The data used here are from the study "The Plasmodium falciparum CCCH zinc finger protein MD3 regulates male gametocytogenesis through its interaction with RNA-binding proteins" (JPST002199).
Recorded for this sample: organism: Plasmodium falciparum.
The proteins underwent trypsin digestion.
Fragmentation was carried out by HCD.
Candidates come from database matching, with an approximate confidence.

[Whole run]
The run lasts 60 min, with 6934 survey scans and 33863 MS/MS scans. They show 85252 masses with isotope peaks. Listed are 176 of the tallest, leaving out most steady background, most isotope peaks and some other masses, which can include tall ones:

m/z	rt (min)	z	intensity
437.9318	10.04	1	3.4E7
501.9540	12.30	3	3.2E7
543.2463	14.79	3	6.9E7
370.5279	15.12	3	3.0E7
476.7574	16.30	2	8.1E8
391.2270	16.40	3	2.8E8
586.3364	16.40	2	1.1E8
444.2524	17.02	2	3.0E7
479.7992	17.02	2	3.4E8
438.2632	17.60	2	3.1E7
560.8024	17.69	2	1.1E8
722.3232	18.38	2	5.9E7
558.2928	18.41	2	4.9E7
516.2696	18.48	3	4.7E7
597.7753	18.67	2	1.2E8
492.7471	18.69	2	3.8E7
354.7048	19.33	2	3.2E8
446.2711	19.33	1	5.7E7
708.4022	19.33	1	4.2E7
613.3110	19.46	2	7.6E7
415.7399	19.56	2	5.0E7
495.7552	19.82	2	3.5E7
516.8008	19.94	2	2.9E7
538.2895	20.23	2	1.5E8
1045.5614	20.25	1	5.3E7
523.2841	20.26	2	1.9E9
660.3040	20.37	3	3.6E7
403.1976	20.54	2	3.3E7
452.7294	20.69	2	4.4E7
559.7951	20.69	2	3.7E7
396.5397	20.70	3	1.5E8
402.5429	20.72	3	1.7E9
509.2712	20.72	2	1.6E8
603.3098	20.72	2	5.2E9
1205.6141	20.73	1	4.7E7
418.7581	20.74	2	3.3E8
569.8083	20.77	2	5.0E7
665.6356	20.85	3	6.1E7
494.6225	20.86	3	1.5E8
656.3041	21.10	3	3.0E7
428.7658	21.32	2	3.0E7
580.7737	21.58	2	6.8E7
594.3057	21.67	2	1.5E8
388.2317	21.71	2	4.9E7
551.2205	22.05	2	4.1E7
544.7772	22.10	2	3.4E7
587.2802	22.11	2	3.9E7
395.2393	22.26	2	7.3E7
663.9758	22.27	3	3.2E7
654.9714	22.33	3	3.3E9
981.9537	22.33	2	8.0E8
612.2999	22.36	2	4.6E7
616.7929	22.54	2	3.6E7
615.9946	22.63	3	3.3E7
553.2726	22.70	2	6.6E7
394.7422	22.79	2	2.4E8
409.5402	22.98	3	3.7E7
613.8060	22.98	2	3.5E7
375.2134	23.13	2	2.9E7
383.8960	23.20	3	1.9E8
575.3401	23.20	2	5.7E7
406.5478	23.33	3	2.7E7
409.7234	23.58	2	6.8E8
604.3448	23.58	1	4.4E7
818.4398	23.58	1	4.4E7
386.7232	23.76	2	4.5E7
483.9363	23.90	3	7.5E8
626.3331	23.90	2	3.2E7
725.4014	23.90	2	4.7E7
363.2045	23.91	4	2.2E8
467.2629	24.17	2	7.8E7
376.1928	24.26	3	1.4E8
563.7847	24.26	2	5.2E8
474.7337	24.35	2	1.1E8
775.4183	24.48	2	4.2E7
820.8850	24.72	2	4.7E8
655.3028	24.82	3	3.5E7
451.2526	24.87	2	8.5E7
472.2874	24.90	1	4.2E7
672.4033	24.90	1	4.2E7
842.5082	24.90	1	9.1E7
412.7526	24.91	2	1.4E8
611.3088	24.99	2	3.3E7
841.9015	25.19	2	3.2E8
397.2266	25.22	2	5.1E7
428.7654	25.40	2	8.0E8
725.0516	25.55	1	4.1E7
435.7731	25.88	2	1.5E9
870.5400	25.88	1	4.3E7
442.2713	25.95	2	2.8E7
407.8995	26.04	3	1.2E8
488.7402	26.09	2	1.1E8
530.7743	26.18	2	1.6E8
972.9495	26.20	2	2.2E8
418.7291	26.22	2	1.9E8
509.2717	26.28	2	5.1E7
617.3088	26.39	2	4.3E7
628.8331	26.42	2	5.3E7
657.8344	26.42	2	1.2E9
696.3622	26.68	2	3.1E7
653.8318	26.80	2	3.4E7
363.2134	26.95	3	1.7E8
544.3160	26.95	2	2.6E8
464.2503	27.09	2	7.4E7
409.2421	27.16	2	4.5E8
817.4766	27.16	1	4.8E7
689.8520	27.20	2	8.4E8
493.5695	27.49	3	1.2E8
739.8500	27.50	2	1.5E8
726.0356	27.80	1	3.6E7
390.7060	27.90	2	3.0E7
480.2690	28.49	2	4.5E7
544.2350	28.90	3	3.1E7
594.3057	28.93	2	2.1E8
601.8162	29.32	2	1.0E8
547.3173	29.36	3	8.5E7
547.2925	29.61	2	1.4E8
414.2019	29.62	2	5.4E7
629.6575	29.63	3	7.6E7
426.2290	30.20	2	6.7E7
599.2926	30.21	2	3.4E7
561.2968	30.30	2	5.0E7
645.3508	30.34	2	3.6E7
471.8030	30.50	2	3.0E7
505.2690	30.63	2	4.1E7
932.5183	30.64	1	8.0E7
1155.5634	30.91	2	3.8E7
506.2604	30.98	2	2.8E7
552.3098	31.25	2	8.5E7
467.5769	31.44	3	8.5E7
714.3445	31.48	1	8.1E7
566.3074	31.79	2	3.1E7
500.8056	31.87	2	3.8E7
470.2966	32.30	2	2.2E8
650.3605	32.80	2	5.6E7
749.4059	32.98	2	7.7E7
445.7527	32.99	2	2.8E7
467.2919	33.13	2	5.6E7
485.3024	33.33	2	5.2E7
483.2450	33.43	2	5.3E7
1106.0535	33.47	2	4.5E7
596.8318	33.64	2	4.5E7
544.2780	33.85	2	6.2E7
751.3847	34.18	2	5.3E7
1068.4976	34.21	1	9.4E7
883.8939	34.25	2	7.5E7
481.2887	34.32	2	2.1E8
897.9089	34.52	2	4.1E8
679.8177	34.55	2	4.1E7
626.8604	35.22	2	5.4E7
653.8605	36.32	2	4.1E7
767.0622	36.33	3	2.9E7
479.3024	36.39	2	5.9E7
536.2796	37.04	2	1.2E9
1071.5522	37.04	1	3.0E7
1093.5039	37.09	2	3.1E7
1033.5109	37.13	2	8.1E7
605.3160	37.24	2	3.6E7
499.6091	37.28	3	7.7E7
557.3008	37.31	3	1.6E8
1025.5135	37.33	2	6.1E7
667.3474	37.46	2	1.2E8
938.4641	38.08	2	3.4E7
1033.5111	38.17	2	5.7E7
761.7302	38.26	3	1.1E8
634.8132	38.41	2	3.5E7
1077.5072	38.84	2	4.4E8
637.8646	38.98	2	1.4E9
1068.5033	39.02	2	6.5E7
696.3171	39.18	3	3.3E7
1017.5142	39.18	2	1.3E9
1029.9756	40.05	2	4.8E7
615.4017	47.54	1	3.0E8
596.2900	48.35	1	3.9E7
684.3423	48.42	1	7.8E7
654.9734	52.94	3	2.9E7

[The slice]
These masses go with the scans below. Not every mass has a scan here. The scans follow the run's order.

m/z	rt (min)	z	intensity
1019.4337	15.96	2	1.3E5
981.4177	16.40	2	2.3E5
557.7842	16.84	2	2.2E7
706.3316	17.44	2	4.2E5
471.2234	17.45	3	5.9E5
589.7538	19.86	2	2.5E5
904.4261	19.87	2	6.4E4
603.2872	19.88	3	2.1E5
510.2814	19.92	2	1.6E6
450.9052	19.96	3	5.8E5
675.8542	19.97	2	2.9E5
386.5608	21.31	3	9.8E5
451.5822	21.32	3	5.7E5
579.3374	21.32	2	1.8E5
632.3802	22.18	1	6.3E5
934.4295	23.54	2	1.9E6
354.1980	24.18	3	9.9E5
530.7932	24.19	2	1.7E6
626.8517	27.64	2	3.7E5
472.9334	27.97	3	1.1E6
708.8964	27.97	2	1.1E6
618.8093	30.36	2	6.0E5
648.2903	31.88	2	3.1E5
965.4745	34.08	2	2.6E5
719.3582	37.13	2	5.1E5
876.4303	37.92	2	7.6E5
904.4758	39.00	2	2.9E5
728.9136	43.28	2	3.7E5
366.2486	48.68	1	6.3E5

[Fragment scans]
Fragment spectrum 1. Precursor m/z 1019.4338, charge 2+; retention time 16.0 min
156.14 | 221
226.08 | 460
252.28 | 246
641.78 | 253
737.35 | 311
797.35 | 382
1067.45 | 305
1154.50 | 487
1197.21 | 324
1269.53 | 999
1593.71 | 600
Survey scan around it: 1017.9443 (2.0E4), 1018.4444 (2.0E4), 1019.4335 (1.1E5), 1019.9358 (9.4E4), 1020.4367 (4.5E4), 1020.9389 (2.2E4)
Candidate: ENSNPNLDSSENSSESATR
Chance of being right: 0.90
Alternative assignments: n/a
Identified fragments:
| m/z | ion |
|---|---|
| 226.08 | b2-H2O |
| 737.35 | y7 |
| 797.35 | y15++ |
| 1067.45 | y10 |
| 1154.50 | y11 |
| 1269.53 | y12 |
| 1593.71 | y15 |

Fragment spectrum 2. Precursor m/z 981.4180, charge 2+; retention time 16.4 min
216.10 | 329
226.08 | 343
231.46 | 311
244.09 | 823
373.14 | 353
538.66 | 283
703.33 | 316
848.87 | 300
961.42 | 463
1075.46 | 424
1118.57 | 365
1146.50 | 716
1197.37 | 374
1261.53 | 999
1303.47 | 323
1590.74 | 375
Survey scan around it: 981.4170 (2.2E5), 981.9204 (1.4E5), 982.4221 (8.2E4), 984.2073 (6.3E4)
Candidate: NEETNLDANEEQNNEAK
Chance of being right: 0.90
Alternative assignments: n/a
Identified fragments:
| m/z | ion |
|---|---|
| 216.10 | a2 |
| 226.08 | b2-H2O |
| 244.09 | b2 |
| 373.14 | b3 |
| 703.33 | y6 |
| 961.42 | y8 |
| 1075.46 | y9 |
| 1146.50 | y10 |
| 1261.53 | y11 |

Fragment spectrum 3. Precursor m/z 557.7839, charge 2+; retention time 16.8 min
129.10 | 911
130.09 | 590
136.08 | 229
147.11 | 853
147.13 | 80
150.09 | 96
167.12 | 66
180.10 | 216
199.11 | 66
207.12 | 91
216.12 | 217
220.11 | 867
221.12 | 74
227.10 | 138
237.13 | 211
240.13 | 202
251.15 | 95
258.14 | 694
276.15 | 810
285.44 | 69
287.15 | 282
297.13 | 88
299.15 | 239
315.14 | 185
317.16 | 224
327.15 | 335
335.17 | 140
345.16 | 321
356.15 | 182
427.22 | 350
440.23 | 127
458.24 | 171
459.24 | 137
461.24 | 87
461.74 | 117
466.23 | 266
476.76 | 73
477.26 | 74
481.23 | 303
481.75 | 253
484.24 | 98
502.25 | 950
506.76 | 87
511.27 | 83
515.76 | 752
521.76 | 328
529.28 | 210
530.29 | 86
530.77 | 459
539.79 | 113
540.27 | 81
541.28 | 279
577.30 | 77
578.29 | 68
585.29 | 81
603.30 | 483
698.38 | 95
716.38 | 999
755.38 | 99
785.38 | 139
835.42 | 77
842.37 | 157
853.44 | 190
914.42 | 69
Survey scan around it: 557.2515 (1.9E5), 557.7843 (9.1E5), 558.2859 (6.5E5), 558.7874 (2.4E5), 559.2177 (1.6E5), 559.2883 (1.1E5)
Candidate: no confident match

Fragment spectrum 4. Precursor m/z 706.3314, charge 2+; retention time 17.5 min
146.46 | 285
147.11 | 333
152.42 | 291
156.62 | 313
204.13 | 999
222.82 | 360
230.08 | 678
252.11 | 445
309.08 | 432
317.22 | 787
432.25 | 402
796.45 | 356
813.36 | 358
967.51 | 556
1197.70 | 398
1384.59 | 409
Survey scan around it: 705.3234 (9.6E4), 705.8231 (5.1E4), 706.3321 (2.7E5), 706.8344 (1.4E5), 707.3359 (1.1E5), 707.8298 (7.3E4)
Candidate: NDNTGNNHLDIGK
Chance of being right: 0.99
Alternative assignments: n/a
Identified fragments:
| m/z | ion |
|---|---|
| 147.11 | y1 |
| 204.13 | y2 |
| 230.08 | b2 |
| 252.11 | internal NH |
| 317.22 | y3 |
| 432.25 | y4 |
| 967.51 | y9 |

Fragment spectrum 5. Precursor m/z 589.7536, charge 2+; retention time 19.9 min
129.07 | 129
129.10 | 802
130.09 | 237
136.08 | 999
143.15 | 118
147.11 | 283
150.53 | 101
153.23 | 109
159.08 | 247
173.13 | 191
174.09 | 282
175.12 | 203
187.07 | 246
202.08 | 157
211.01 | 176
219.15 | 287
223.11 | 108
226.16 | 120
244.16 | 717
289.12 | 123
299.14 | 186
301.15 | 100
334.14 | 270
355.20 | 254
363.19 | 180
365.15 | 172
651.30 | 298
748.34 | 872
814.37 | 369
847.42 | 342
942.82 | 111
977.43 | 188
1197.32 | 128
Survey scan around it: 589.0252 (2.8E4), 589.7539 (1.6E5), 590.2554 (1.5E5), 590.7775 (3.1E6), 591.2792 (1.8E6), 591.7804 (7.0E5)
Candidate: NSYYYDEPK
Chance of being right: 0.99
Alternative assignments: n/a
Identified fragments:
| m/z | ion |
|---|---|
| 129.10 | y1-H2O |
| 130.09 | y1-NH3 |
| 136.08 | imm. Y |
| 147.11 | y1 |
| 174.09 | a2 |
| 202.08 | b2 |
| 226.16 | y2-H2O |
| 244.16 | y2 |
| 355.20 | y3-H2O |
| 365.15 | b3 |
| 651.30 | y5 |
| 814.37 | y6 |
| 977.43 | y7 |

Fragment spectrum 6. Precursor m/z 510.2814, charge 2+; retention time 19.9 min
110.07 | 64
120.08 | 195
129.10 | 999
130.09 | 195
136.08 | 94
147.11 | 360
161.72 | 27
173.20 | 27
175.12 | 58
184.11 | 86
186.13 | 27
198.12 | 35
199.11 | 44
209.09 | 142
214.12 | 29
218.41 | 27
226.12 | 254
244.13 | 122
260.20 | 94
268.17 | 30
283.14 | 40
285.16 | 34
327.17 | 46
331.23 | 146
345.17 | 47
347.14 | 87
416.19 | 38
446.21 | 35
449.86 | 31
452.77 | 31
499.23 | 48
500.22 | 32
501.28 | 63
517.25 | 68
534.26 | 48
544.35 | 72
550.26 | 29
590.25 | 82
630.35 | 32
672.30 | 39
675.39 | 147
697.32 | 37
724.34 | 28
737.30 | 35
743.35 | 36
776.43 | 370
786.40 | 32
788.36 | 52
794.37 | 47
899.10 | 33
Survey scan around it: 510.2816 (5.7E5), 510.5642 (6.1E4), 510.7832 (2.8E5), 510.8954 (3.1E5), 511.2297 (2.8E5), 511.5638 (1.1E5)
Candidate: DKTMNVAIK
Chance of being right: 0.99
Alternative assignments: n/a
Identified fragments:
| m/z | ion |
|---|---|
| 129.10 | y1-H2O |
| 130.09 | y1-NH3 |
| 147.11 | y1 |
| 214.12 | internal NV |
| 226.12 | b2-H2O |
| 244.13 | b2 |
| 260.20 | y2 |
| 285.16 | internal NVA |
| 327.17 | b3-H2O |
| 331.23 | y3 |
| 347.14 | internal TMN |
| 446.21 | internal TMNV |
| 452.77 | y8++ |
| 501.28 | p-H2O++ |
| 544.35 | y5 |
| 672.30 | b6-NH3 |
| 675.39 | y6 |
| 743.35 | b7-NH3 |
| 776.43 | y7 |

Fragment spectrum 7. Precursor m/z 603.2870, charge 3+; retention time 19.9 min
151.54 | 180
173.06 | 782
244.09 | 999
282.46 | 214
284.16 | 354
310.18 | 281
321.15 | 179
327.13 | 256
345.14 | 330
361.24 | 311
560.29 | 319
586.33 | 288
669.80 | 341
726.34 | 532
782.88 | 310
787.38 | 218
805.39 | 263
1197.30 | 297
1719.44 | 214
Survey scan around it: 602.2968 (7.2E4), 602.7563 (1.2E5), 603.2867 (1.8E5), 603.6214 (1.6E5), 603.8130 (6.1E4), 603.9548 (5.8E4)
Candidate: DGAIINNRPSSDEEYK
Chance of being right: 0.90
Alternative assignments: n/a
Identified fragments:
| m/z | ion |
|---|---|
| 173.06 | b2 |
| 244.09 | b3 |
| 310.18 | y2 |
| 669.80 | y11++ |
| 726.34 | y12++ |
| 782.88 | y13++ |

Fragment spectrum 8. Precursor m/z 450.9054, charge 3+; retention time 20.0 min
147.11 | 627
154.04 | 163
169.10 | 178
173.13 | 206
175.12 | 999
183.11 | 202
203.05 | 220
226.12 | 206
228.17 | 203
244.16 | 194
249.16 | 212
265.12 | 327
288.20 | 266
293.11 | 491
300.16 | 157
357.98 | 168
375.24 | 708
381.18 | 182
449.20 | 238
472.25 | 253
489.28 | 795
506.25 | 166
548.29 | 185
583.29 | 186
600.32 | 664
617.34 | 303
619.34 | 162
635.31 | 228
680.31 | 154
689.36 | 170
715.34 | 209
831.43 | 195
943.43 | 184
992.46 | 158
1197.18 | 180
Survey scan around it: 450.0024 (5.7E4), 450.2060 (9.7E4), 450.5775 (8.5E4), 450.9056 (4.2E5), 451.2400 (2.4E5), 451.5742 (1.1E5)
Candidate: VKYEVDQNSIR
Chance of being right: 0.99
Alternative assignments: n/a
Identified fragments:
| m/z | ion |
|---|---|
| 175.12 | y1 |
| 228.17 | b2 |
| 265.12 | internal YE-CO |
| 288.20 | y2 |
| 293.11 | internal YE |
| 300.16 | y5-H2O++ |
| 375.24 | y3 |
| 472.25 | y4-NH3 |
| 489.28 | y4 |
| 600.32 | y5-NH3 |
| 617.34 | y5 |
| 619.34 | b5 |
| 715.34 | y6-NH3 |
| 831.43 | y7 |
| 943.43 | y8-NH3 |

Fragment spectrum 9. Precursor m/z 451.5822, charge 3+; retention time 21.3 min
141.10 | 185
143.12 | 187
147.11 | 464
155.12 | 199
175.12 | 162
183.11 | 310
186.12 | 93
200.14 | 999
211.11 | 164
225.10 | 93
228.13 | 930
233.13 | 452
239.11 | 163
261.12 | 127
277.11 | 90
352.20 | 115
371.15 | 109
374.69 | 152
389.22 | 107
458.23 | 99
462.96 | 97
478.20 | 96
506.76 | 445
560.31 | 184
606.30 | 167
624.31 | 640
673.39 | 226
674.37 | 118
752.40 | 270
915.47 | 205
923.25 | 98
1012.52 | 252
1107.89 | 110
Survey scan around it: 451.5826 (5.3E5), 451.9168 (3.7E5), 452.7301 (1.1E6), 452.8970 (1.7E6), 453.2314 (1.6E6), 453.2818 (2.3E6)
Candidate: INIPYKPNEHK
Chance of being right: 0.99
Alternative assignments: n/a
Identified fragments:
| m/z | ion |
|---|---|
| 147.11 | y1 |
| 200.14 | a2 |
| 211.11 | b2-NH3 |
| 228.13 | b2 |
| 233.13 | internal PY-CO |
| 261.12 | internal PY |
| 458.23 | y7++ |
| 506.76 | y8++ |
| 606.30 | y5-H2O |
| 624.31 | y5 |
| 752.40 | y6 |
| 915.47 | y7 |
| 1012.52 | y8 |

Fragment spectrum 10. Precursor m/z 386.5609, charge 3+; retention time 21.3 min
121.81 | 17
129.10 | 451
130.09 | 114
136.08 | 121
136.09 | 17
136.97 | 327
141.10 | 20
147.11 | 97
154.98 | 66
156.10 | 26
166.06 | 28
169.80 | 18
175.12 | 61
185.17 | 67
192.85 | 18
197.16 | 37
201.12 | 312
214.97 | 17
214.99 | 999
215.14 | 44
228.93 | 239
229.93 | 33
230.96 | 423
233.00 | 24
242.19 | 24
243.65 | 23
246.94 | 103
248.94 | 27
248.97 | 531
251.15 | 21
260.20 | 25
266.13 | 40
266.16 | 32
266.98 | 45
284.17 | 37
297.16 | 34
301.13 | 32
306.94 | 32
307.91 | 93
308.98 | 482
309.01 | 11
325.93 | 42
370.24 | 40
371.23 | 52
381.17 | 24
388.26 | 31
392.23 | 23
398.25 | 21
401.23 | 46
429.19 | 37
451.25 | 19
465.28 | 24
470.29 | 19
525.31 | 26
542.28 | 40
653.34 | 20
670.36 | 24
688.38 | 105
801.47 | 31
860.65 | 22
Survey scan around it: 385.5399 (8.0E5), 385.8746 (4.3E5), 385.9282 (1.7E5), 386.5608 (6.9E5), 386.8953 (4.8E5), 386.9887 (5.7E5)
Candidate: DIKIYHQIK
Chance of being right: 0.99
Alternative assignments: n/a
Identified fragments:
| m/z | ion |
|---|---|
| 129.10 | y1-H2O |
| 130.09 | y1-NH3 |
| 136.08 | imm. Y |
| 147.11 | y1 |
| 201.12 | a2 |
| 260.20 | y2 |
| 370.24 | y3-H2O |
| 371.23 | y3-NH3 |
| 388.26 | y3 |
| 401.23 | y6++ |
| 465.28 | y7++ |
| 470.29 | b4 |
| 525.31 | y4 |
| 688.38 | y5 |
| 801.47 | y6 |

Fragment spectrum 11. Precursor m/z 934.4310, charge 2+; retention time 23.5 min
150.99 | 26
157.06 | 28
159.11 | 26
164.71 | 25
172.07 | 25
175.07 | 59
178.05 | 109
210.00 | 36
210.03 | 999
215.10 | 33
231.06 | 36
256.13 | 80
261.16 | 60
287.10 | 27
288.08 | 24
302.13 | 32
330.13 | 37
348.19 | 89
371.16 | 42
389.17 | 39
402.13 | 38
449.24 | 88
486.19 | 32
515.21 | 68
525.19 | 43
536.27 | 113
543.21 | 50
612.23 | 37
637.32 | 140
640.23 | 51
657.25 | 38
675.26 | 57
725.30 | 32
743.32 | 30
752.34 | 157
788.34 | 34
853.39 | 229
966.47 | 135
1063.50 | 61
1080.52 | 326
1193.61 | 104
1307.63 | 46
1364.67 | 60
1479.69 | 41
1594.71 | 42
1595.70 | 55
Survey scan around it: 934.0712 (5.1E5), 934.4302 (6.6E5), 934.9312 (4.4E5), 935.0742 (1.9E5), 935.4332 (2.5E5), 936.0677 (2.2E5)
Candidate: SSVDDGNINLTDTSTSNK
Chance of being right: 0.99
Alternative assignments: n/a
Identified fragments:
| m/z | ion |
|---|---|
| 157.06 | b2-H2O |
| 172.07 | internal GN |
| 175.07 | b2 |
| 215.10 | internal VD |
| 231.06 | internal DD |
| 256.13 | b3-H2O |
| 261.16 | y2 |
| 302.13 | internal SVD |
| 330.13 | internal VDD |
| 348.19 | y3 |
| 371.16 | b4-H2O |
| 389.17 | b4 |
| 402.13 | internal DDGN |
| 449.24 | y4 |
| 486.19 | b5-H2O |
| 536.27 | y5 |
| 543.21 | b6-H2O |
| 637.32 | y6 |
| 657.25 | b7-H2O |
| 675.26 | b7 |
| 752.34 | y7 |
| 788.34 | b8 |
| 853.39 | y8 |
| 966.47 | y9 |
| 1063.50 | y10-NH3 |
| 1080.52 | y10 |
| 1193.61 | y11 |
| 1307.63 | y12 |
| 1364.67 | y13 |
| 1479.69 | y14 |
| 1594.71 | y15 |

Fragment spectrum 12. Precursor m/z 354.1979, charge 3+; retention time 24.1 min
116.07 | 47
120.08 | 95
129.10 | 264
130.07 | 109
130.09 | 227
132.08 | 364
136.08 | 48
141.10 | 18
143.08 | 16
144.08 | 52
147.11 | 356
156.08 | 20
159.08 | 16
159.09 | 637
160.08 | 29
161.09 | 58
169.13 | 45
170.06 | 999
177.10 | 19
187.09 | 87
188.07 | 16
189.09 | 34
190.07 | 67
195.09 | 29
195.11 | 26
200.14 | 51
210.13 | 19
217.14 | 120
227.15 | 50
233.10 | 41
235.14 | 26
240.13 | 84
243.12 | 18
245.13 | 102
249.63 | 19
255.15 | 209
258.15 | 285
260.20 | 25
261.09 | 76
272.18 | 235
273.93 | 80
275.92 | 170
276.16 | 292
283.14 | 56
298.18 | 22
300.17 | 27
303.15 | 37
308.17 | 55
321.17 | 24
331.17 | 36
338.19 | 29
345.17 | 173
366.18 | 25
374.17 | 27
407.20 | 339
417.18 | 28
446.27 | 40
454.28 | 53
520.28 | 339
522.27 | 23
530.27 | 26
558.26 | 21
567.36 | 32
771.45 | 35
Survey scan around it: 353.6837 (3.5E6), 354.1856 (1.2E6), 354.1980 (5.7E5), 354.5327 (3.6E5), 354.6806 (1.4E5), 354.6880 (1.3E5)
Candidate: TSTGFIGHLK
Chance of being right: 0.90
Alternative assignments: n/a
Identified fragments:
| m/z | ion |
|---|---|
| 120.08 | imm. F |
| 129.10 | y1-H2O |
| 130.09 | y1-NH3 |
| 147.11 | y1 |
| 161.09 | a2 |
| 189.09 | b2 |
| 260.20 | y2 |
| 454.28 | y4 |
| 567.36 | y5 |
| 771.45 | y7 |

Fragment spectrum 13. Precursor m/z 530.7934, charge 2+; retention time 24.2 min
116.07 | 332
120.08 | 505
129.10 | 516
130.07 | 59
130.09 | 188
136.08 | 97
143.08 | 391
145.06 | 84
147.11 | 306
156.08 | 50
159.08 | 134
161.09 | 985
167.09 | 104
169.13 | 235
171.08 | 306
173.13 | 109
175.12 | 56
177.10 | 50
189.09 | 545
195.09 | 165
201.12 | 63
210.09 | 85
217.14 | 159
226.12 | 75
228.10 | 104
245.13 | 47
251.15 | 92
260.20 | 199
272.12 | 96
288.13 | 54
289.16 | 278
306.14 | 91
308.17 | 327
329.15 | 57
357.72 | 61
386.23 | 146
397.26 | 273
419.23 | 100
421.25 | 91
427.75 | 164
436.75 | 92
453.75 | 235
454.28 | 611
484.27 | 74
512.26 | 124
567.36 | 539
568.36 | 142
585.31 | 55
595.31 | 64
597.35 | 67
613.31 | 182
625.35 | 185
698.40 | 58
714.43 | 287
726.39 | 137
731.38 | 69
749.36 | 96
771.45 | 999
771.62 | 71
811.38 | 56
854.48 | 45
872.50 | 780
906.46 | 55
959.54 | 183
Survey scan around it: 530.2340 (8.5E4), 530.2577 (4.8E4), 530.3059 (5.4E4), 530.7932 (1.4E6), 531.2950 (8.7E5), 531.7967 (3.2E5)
The same neutral mass as scan 12, in a different charge state and at about the same time. Shared peaks include scan 12's b2, y1, y2, y4, y5 and y7.
Candidate: TSTGFIGHLK
Chance of being right: 0.99
Alternative assignments: n/a
Identified fragments:
| m/z | ion |
|---|---|
| 120.08 | imm. F |
| 129.10 | y1-H2O |
| 130.09 | y1-NH3 |
| 147.11 | y1 |
| 159.08 | internal TG |
| 161.09 | a2 |
| 167.09 | internal GH-CO |
| 171.08 | b2-H2O |
| 189.09 | b2 |
| 195.09 | internal GH |
| 251.15 | internal HL |
| 260.20 | y2 |
| 272.12 | b3-H2O |
| 306.14 | internal TGF |
| 308.17 | internal IGH |
| 329.15 | b4-H2O |
| 357.72 | y6++ |
| 386.23 | y7++ |
| 397.26 | y3 |
| 421.25 | internal IGHL |
| 427.75 | y8-H2O++ |
| 436.75 | y8++ |
| 454.28 | y4 |
| 567.36 | y5 |
| 714.43 | y6 |
| 771.45 | y7 |
| 854.48 | y8-H2O |
| 872.50 | y8 |
| 959.54 | y9 |

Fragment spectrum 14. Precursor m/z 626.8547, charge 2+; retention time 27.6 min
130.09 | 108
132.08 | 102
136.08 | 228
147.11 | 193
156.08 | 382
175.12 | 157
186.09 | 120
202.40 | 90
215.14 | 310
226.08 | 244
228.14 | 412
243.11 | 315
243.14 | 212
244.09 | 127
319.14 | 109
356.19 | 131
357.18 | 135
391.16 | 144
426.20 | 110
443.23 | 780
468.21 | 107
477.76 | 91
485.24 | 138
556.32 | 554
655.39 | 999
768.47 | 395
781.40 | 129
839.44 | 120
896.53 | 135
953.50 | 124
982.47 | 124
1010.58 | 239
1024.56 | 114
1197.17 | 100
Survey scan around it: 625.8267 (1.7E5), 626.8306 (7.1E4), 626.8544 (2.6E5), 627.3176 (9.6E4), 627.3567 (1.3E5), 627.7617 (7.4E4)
Candidate: LENQIVLPNGR
Chance of being right: 0.99
Alternative assignments: n/a
Identified fragments:
| m/z | ion |
|---|---|
| 175.12 | y1 |
| 215.14 | a2 |
| 226.08 | internal EN-H2O |
| 243.11 | internal NQ |
| 243.14 | b2 |
| 244.09 | internal EN |
| 356.19 | internal NQI |
| 357.18 | b3 |
| 426.20 | y4-NH3 |
| 443.23 | y4 |
| 468.21 | b4-NH3 |
| 485.24 | b4 |
| 556.32 | y5 |
| 655.39 | y6 |
| 768.47 | y7 |
| 896.53 | y8 |
| 1010.58 | y9 |

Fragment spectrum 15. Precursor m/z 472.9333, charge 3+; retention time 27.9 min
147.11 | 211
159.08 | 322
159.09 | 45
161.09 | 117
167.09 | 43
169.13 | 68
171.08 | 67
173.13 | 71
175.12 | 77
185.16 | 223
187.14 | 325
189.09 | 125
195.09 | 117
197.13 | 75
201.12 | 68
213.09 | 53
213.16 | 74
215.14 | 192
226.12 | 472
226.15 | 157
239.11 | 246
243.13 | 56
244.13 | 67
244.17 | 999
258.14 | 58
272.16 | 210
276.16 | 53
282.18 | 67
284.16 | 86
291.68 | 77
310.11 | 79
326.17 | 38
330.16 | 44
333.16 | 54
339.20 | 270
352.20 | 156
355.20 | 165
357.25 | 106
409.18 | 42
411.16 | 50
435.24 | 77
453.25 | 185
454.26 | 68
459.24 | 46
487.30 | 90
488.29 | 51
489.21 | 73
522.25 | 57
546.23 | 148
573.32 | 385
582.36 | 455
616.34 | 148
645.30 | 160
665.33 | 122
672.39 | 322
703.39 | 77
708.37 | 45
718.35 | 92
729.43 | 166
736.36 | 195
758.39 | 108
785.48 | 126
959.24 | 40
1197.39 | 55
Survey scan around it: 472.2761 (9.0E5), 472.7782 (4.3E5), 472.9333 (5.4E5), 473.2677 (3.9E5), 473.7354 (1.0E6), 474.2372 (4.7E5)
Candidate: THITPDAVPQLPK
Chance of being right: 0.99
Alternative assignments: n/a
Identified fragments:
| m/z | ion |
|---|---|
| 147.11 | y1 |
| 226.15 | y2-H2O |
| 239.11 | b2 |
| 244.17 | y2 |
| 291.68 | y5++ |
| 333.16 | b6++ |
| 339.20 | internal PQL |
| 352.20 | b3 |
| 357.25 | y3 |
| 435.24 | b4-H2O |
| 453.25 | b4 |
| 582.36 | y5 |
| 665.33 | b6 |
| 718.35 | b7-H2O |
| 736.36 | b7 |

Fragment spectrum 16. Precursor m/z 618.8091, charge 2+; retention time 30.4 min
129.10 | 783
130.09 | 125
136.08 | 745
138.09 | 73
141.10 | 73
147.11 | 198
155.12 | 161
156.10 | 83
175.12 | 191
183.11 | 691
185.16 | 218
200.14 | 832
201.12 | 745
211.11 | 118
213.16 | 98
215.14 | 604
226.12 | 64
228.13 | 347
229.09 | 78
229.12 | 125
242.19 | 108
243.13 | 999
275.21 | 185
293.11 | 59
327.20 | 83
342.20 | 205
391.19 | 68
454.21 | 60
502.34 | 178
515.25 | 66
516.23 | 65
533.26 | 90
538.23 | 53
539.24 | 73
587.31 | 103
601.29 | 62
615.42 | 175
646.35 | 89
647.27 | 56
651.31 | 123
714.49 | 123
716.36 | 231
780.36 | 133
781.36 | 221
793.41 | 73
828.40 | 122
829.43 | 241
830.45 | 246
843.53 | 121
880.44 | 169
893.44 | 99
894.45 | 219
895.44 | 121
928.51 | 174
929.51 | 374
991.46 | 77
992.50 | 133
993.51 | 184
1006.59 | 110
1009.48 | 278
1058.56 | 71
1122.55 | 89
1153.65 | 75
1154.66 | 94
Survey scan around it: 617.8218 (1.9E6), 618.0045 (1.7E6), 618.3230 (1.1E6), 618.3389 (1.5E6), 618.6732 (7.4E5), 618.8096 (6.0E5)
Candidate: NIESFIQEEK
Chance of being right: 0.99
Alternative assignments: n/a
Identified fragments:
| m/z | ion |
|---|---|
| 129.10 | y1-H2O |
| 130.09 | y1-NH3 |
| 147.11 | y1 |
| 200.14 | a2 |
| 211.11 | b2-NH3 |
| 228.13 | b2 |
| 515.25 | y4-H2O |
| 516.23 | y4-NH3 |
| 533.26 | y4 |
| 646.35 | y5 |
| 793.41 | y6 |
| 880.44 | y7 |
| 991.46 | y8-H2O |
| 1009.48 | y8 |
| 1122.55 | y9 |
Likely also present: EVNNNKFYEVLNLKK, charge 3, m/z 618.00; its peaks: b2 229.12, y2 275.21, y4 502.34, y5 615.42, y6 714.49, y7 843.53, y8 1006.59

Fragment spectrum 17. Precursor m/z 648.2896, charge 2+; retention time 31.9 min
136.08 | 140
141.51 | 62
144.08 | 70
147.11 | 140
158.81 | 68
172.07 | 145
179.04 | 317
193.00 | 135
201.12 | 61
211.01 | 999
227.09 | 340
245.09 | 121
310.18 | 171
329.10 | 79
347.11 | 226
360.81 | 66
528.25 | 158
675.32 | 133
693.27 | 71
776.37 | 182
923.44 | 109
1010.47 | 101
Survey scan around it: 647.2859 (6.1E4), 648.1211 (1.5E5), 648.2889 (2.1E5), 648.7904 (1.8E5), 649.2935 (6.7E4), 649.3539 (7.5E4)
Candidate: NGNSFTFSMYK
Chance of being right: 0.99
Alternative assignments: n/a
Identified fragments:
| m/z | ion |
|---|---|
| 136.08 | imm. Y |
| 144.08 | a2 |
| 147.11 | y1 |
| 172.07 | b2 |
| 310.18 | y2 |
| 528.25 | y4 |
| 675.32 | y5 |
| 776.37 | y6 |
| 923.44 | y7 |
| 1010.47 | y8 |

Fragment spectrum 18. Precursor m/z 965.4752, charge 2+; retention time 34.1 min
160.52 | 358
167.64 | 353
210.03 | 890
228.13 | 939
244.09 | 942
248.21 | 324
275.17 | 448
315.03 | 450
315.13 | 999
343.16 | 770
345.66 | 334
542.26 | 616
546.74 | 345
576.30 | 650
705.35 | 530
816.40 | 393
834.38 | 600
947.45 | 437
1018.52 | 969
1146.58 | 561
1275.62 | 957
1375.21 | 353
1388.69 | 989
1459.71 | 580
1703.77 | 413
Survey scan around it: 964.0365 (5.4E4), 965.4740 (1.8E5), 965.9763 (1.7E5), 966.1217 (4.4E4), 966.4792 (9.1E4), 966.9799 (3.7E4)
Candidate: VQDQAIEQAIEETAEQK
Chance of being right: 0.99
Alternative assignments: n/a
Identified fragments:
| m/z | ion |
|---|---|
| 228.13 | b2 |
| 244.09 | internal QD |
| 275.17 | y2 |
| 315.13 | internal DQA |
| 343.16 | b3 |
| 542.26 | b5 |
| 576.30 | y5 |
| 705.35 | y6 |
| 834.38 | y7 |
| 947.45 | y8 |
| 1018.52 | y9 |
| 1146.58 | y10 |
| 1275.62 | y11 |
| 1388.69 | y12 |
| 1459.71 | y13 |

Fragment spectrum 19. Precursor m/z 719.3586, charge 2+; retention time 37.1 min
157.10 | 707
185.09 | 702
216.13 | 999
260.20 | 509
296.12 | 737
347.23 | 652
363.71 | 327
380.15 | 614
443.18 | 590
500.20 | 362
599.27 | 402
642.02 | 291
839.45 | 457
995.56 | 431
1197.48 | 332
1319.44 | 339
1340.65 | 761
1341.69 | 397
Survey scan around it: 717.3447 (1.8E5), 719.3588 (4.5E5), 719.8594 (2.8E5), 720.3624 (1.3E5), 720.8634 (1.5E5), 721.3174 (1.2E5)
Candidate: PSEEGVSEYLSKL
Chance of being right: 0.99
Alternative assignments: n/a
Identified fragments:
| m/z | ion |
|---|---|
| 157.10 | a2 |
| 185.09 | b2 |
| 216.13 | internal SK |
| 260.20 | y2 |
| 296.12 | b3-H2O |
| 347.23 | y3 |
| 380.15 | internal SEY |
| 443.18 | b4 |
| 500.20 | b5 |
| 599.27 | b6 |
| 839.45 | y7 |
| 995.56 | y9 |
| 1340.65 | y12 |

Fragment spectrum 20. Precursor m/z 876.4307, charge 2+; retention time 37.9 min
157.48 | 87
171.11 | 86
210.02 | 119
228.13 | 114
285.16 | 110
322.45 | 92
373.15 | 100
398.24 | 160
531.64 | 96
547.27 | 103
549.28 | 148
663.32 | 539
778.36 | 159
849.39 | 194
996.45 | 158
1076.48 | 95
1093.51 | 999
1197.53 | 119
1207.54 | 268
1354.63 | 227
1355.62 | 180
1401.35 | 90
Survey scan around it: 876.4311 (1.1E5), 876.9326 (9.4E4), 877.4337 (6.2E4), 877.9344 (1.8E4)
Candidate: LGVQFNPFADNPNYR
Chance of being right: 0.99
Alternative assignments: n/a
Identified fragments:
| m/z | ion |
|---|---|
| 171.11 | b2 |
| 228.13 | internal VQ |
| 285.16 | internal GVQ |
| 398.24 | b4 |
| 549.28 | y4 |
| 663.32 | y5 |
| 778.36 | y6 |
| 849.39 | y7 |
| 996.45 | y8 |
| 1076.48 | y9-NH3 |
| 1093.51 | y9 |
| 1207.54 | y10 |
| 1354.63 | y11 |

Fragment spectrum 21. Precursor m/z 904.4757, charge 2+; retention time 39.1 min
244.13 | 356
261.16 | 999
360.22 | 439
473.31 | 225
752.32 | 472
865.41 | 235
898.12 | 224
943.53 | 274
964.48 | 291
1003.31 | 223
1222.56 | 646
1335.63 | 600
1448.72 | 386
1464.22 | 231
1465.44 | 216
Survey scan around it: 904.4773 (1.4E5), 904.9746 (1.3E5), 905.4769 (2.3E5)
Candidate: ELNEEHIVEEILVNK
Chance of being right: 0.99
Alternative assignments: n/a
Identified fragments:
| m/z | ion |
|---|---|
| 244.13 | y2-NH3 |
| 261.16 | y2 |
| 360.22 | y3 |
| 473.31 | y4 |
| 752.32 | b6 |
| 865.41 | b7 |
| 964.48 | b8 |
| 1222.56 | b10 |
| 1335.63 | b11 |
| 1448.72 | b12 |

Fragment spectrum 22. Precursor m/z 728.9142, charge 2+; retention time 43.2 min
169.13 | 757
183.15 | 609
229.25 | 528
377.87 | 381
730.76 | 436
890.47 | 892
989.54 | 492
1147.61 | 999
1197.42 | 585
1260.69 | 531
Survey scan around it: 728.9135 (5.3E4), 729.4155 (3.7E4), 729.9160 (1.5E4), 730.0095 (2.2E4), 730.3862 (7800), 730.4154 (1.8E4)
Candidate: VPIGTVSVVDLVCR
Chance of being right: 0.90
Alternative assignments: n/a
Identified fragments:
| m/z | ion |
|---|---|
| 169.13 | a2 |
| 890.47 | y8 |
| 989.54 | y9 |
| 1147.61 | y11 |
| 1260.69 | y12 |

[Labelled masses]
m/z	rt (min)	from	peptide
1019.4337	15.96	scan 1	ENSNPNLDSSENSSESATR
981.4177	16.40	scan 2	NEETNLDANEEQNNEAK
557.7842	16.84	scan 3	not assigned
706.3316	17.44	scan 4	NDNTGNNHLDIGK
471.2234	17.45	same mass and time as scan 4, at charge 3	NDNTGNNHLDIGK
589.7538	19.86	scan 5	NSYYYDEPK
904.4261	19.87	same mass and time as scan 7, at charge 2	DGAIINNRPSSDEEYK
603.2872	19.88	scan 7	DGAIINNRPSSDEEYK
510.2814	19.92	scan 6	DKTMNVAIK
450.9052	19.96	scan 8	VKYEVDQNSIR
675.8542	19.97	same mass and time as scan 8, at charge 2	VKYEVDQNSIR
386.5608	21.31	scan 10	DIKIYHQIK
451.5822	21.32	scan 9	INIPYKPNEHK
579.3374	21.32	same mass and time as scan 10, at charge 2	DIKIYHQIK
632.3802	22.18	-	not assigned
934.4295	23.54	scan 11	SSVDDGNINLTDTSTSNK
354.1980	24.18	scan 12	TSTGFIGHLK
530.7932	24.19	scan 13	TSTGFIGHLK
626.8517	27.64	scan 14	LENQIVLPNGR
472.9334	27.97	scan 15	THITPDAVPQLPK
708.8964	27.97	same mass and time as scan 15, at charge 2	THITPDAVPQLPK
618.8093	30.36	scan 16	NIESFIQEEK
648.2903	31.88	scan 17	NGNSFTFSMYK
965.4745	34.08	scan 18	VQDQAIEQAIEETAEQK
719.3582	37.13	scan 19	PSEEGVSEYLSKL
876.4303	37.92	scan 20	LGVQFNPFADNPNYR
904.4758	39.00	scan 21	ELNEEHIVEEILVNK
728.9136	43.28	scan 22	VPIGTVSVVDLVCR
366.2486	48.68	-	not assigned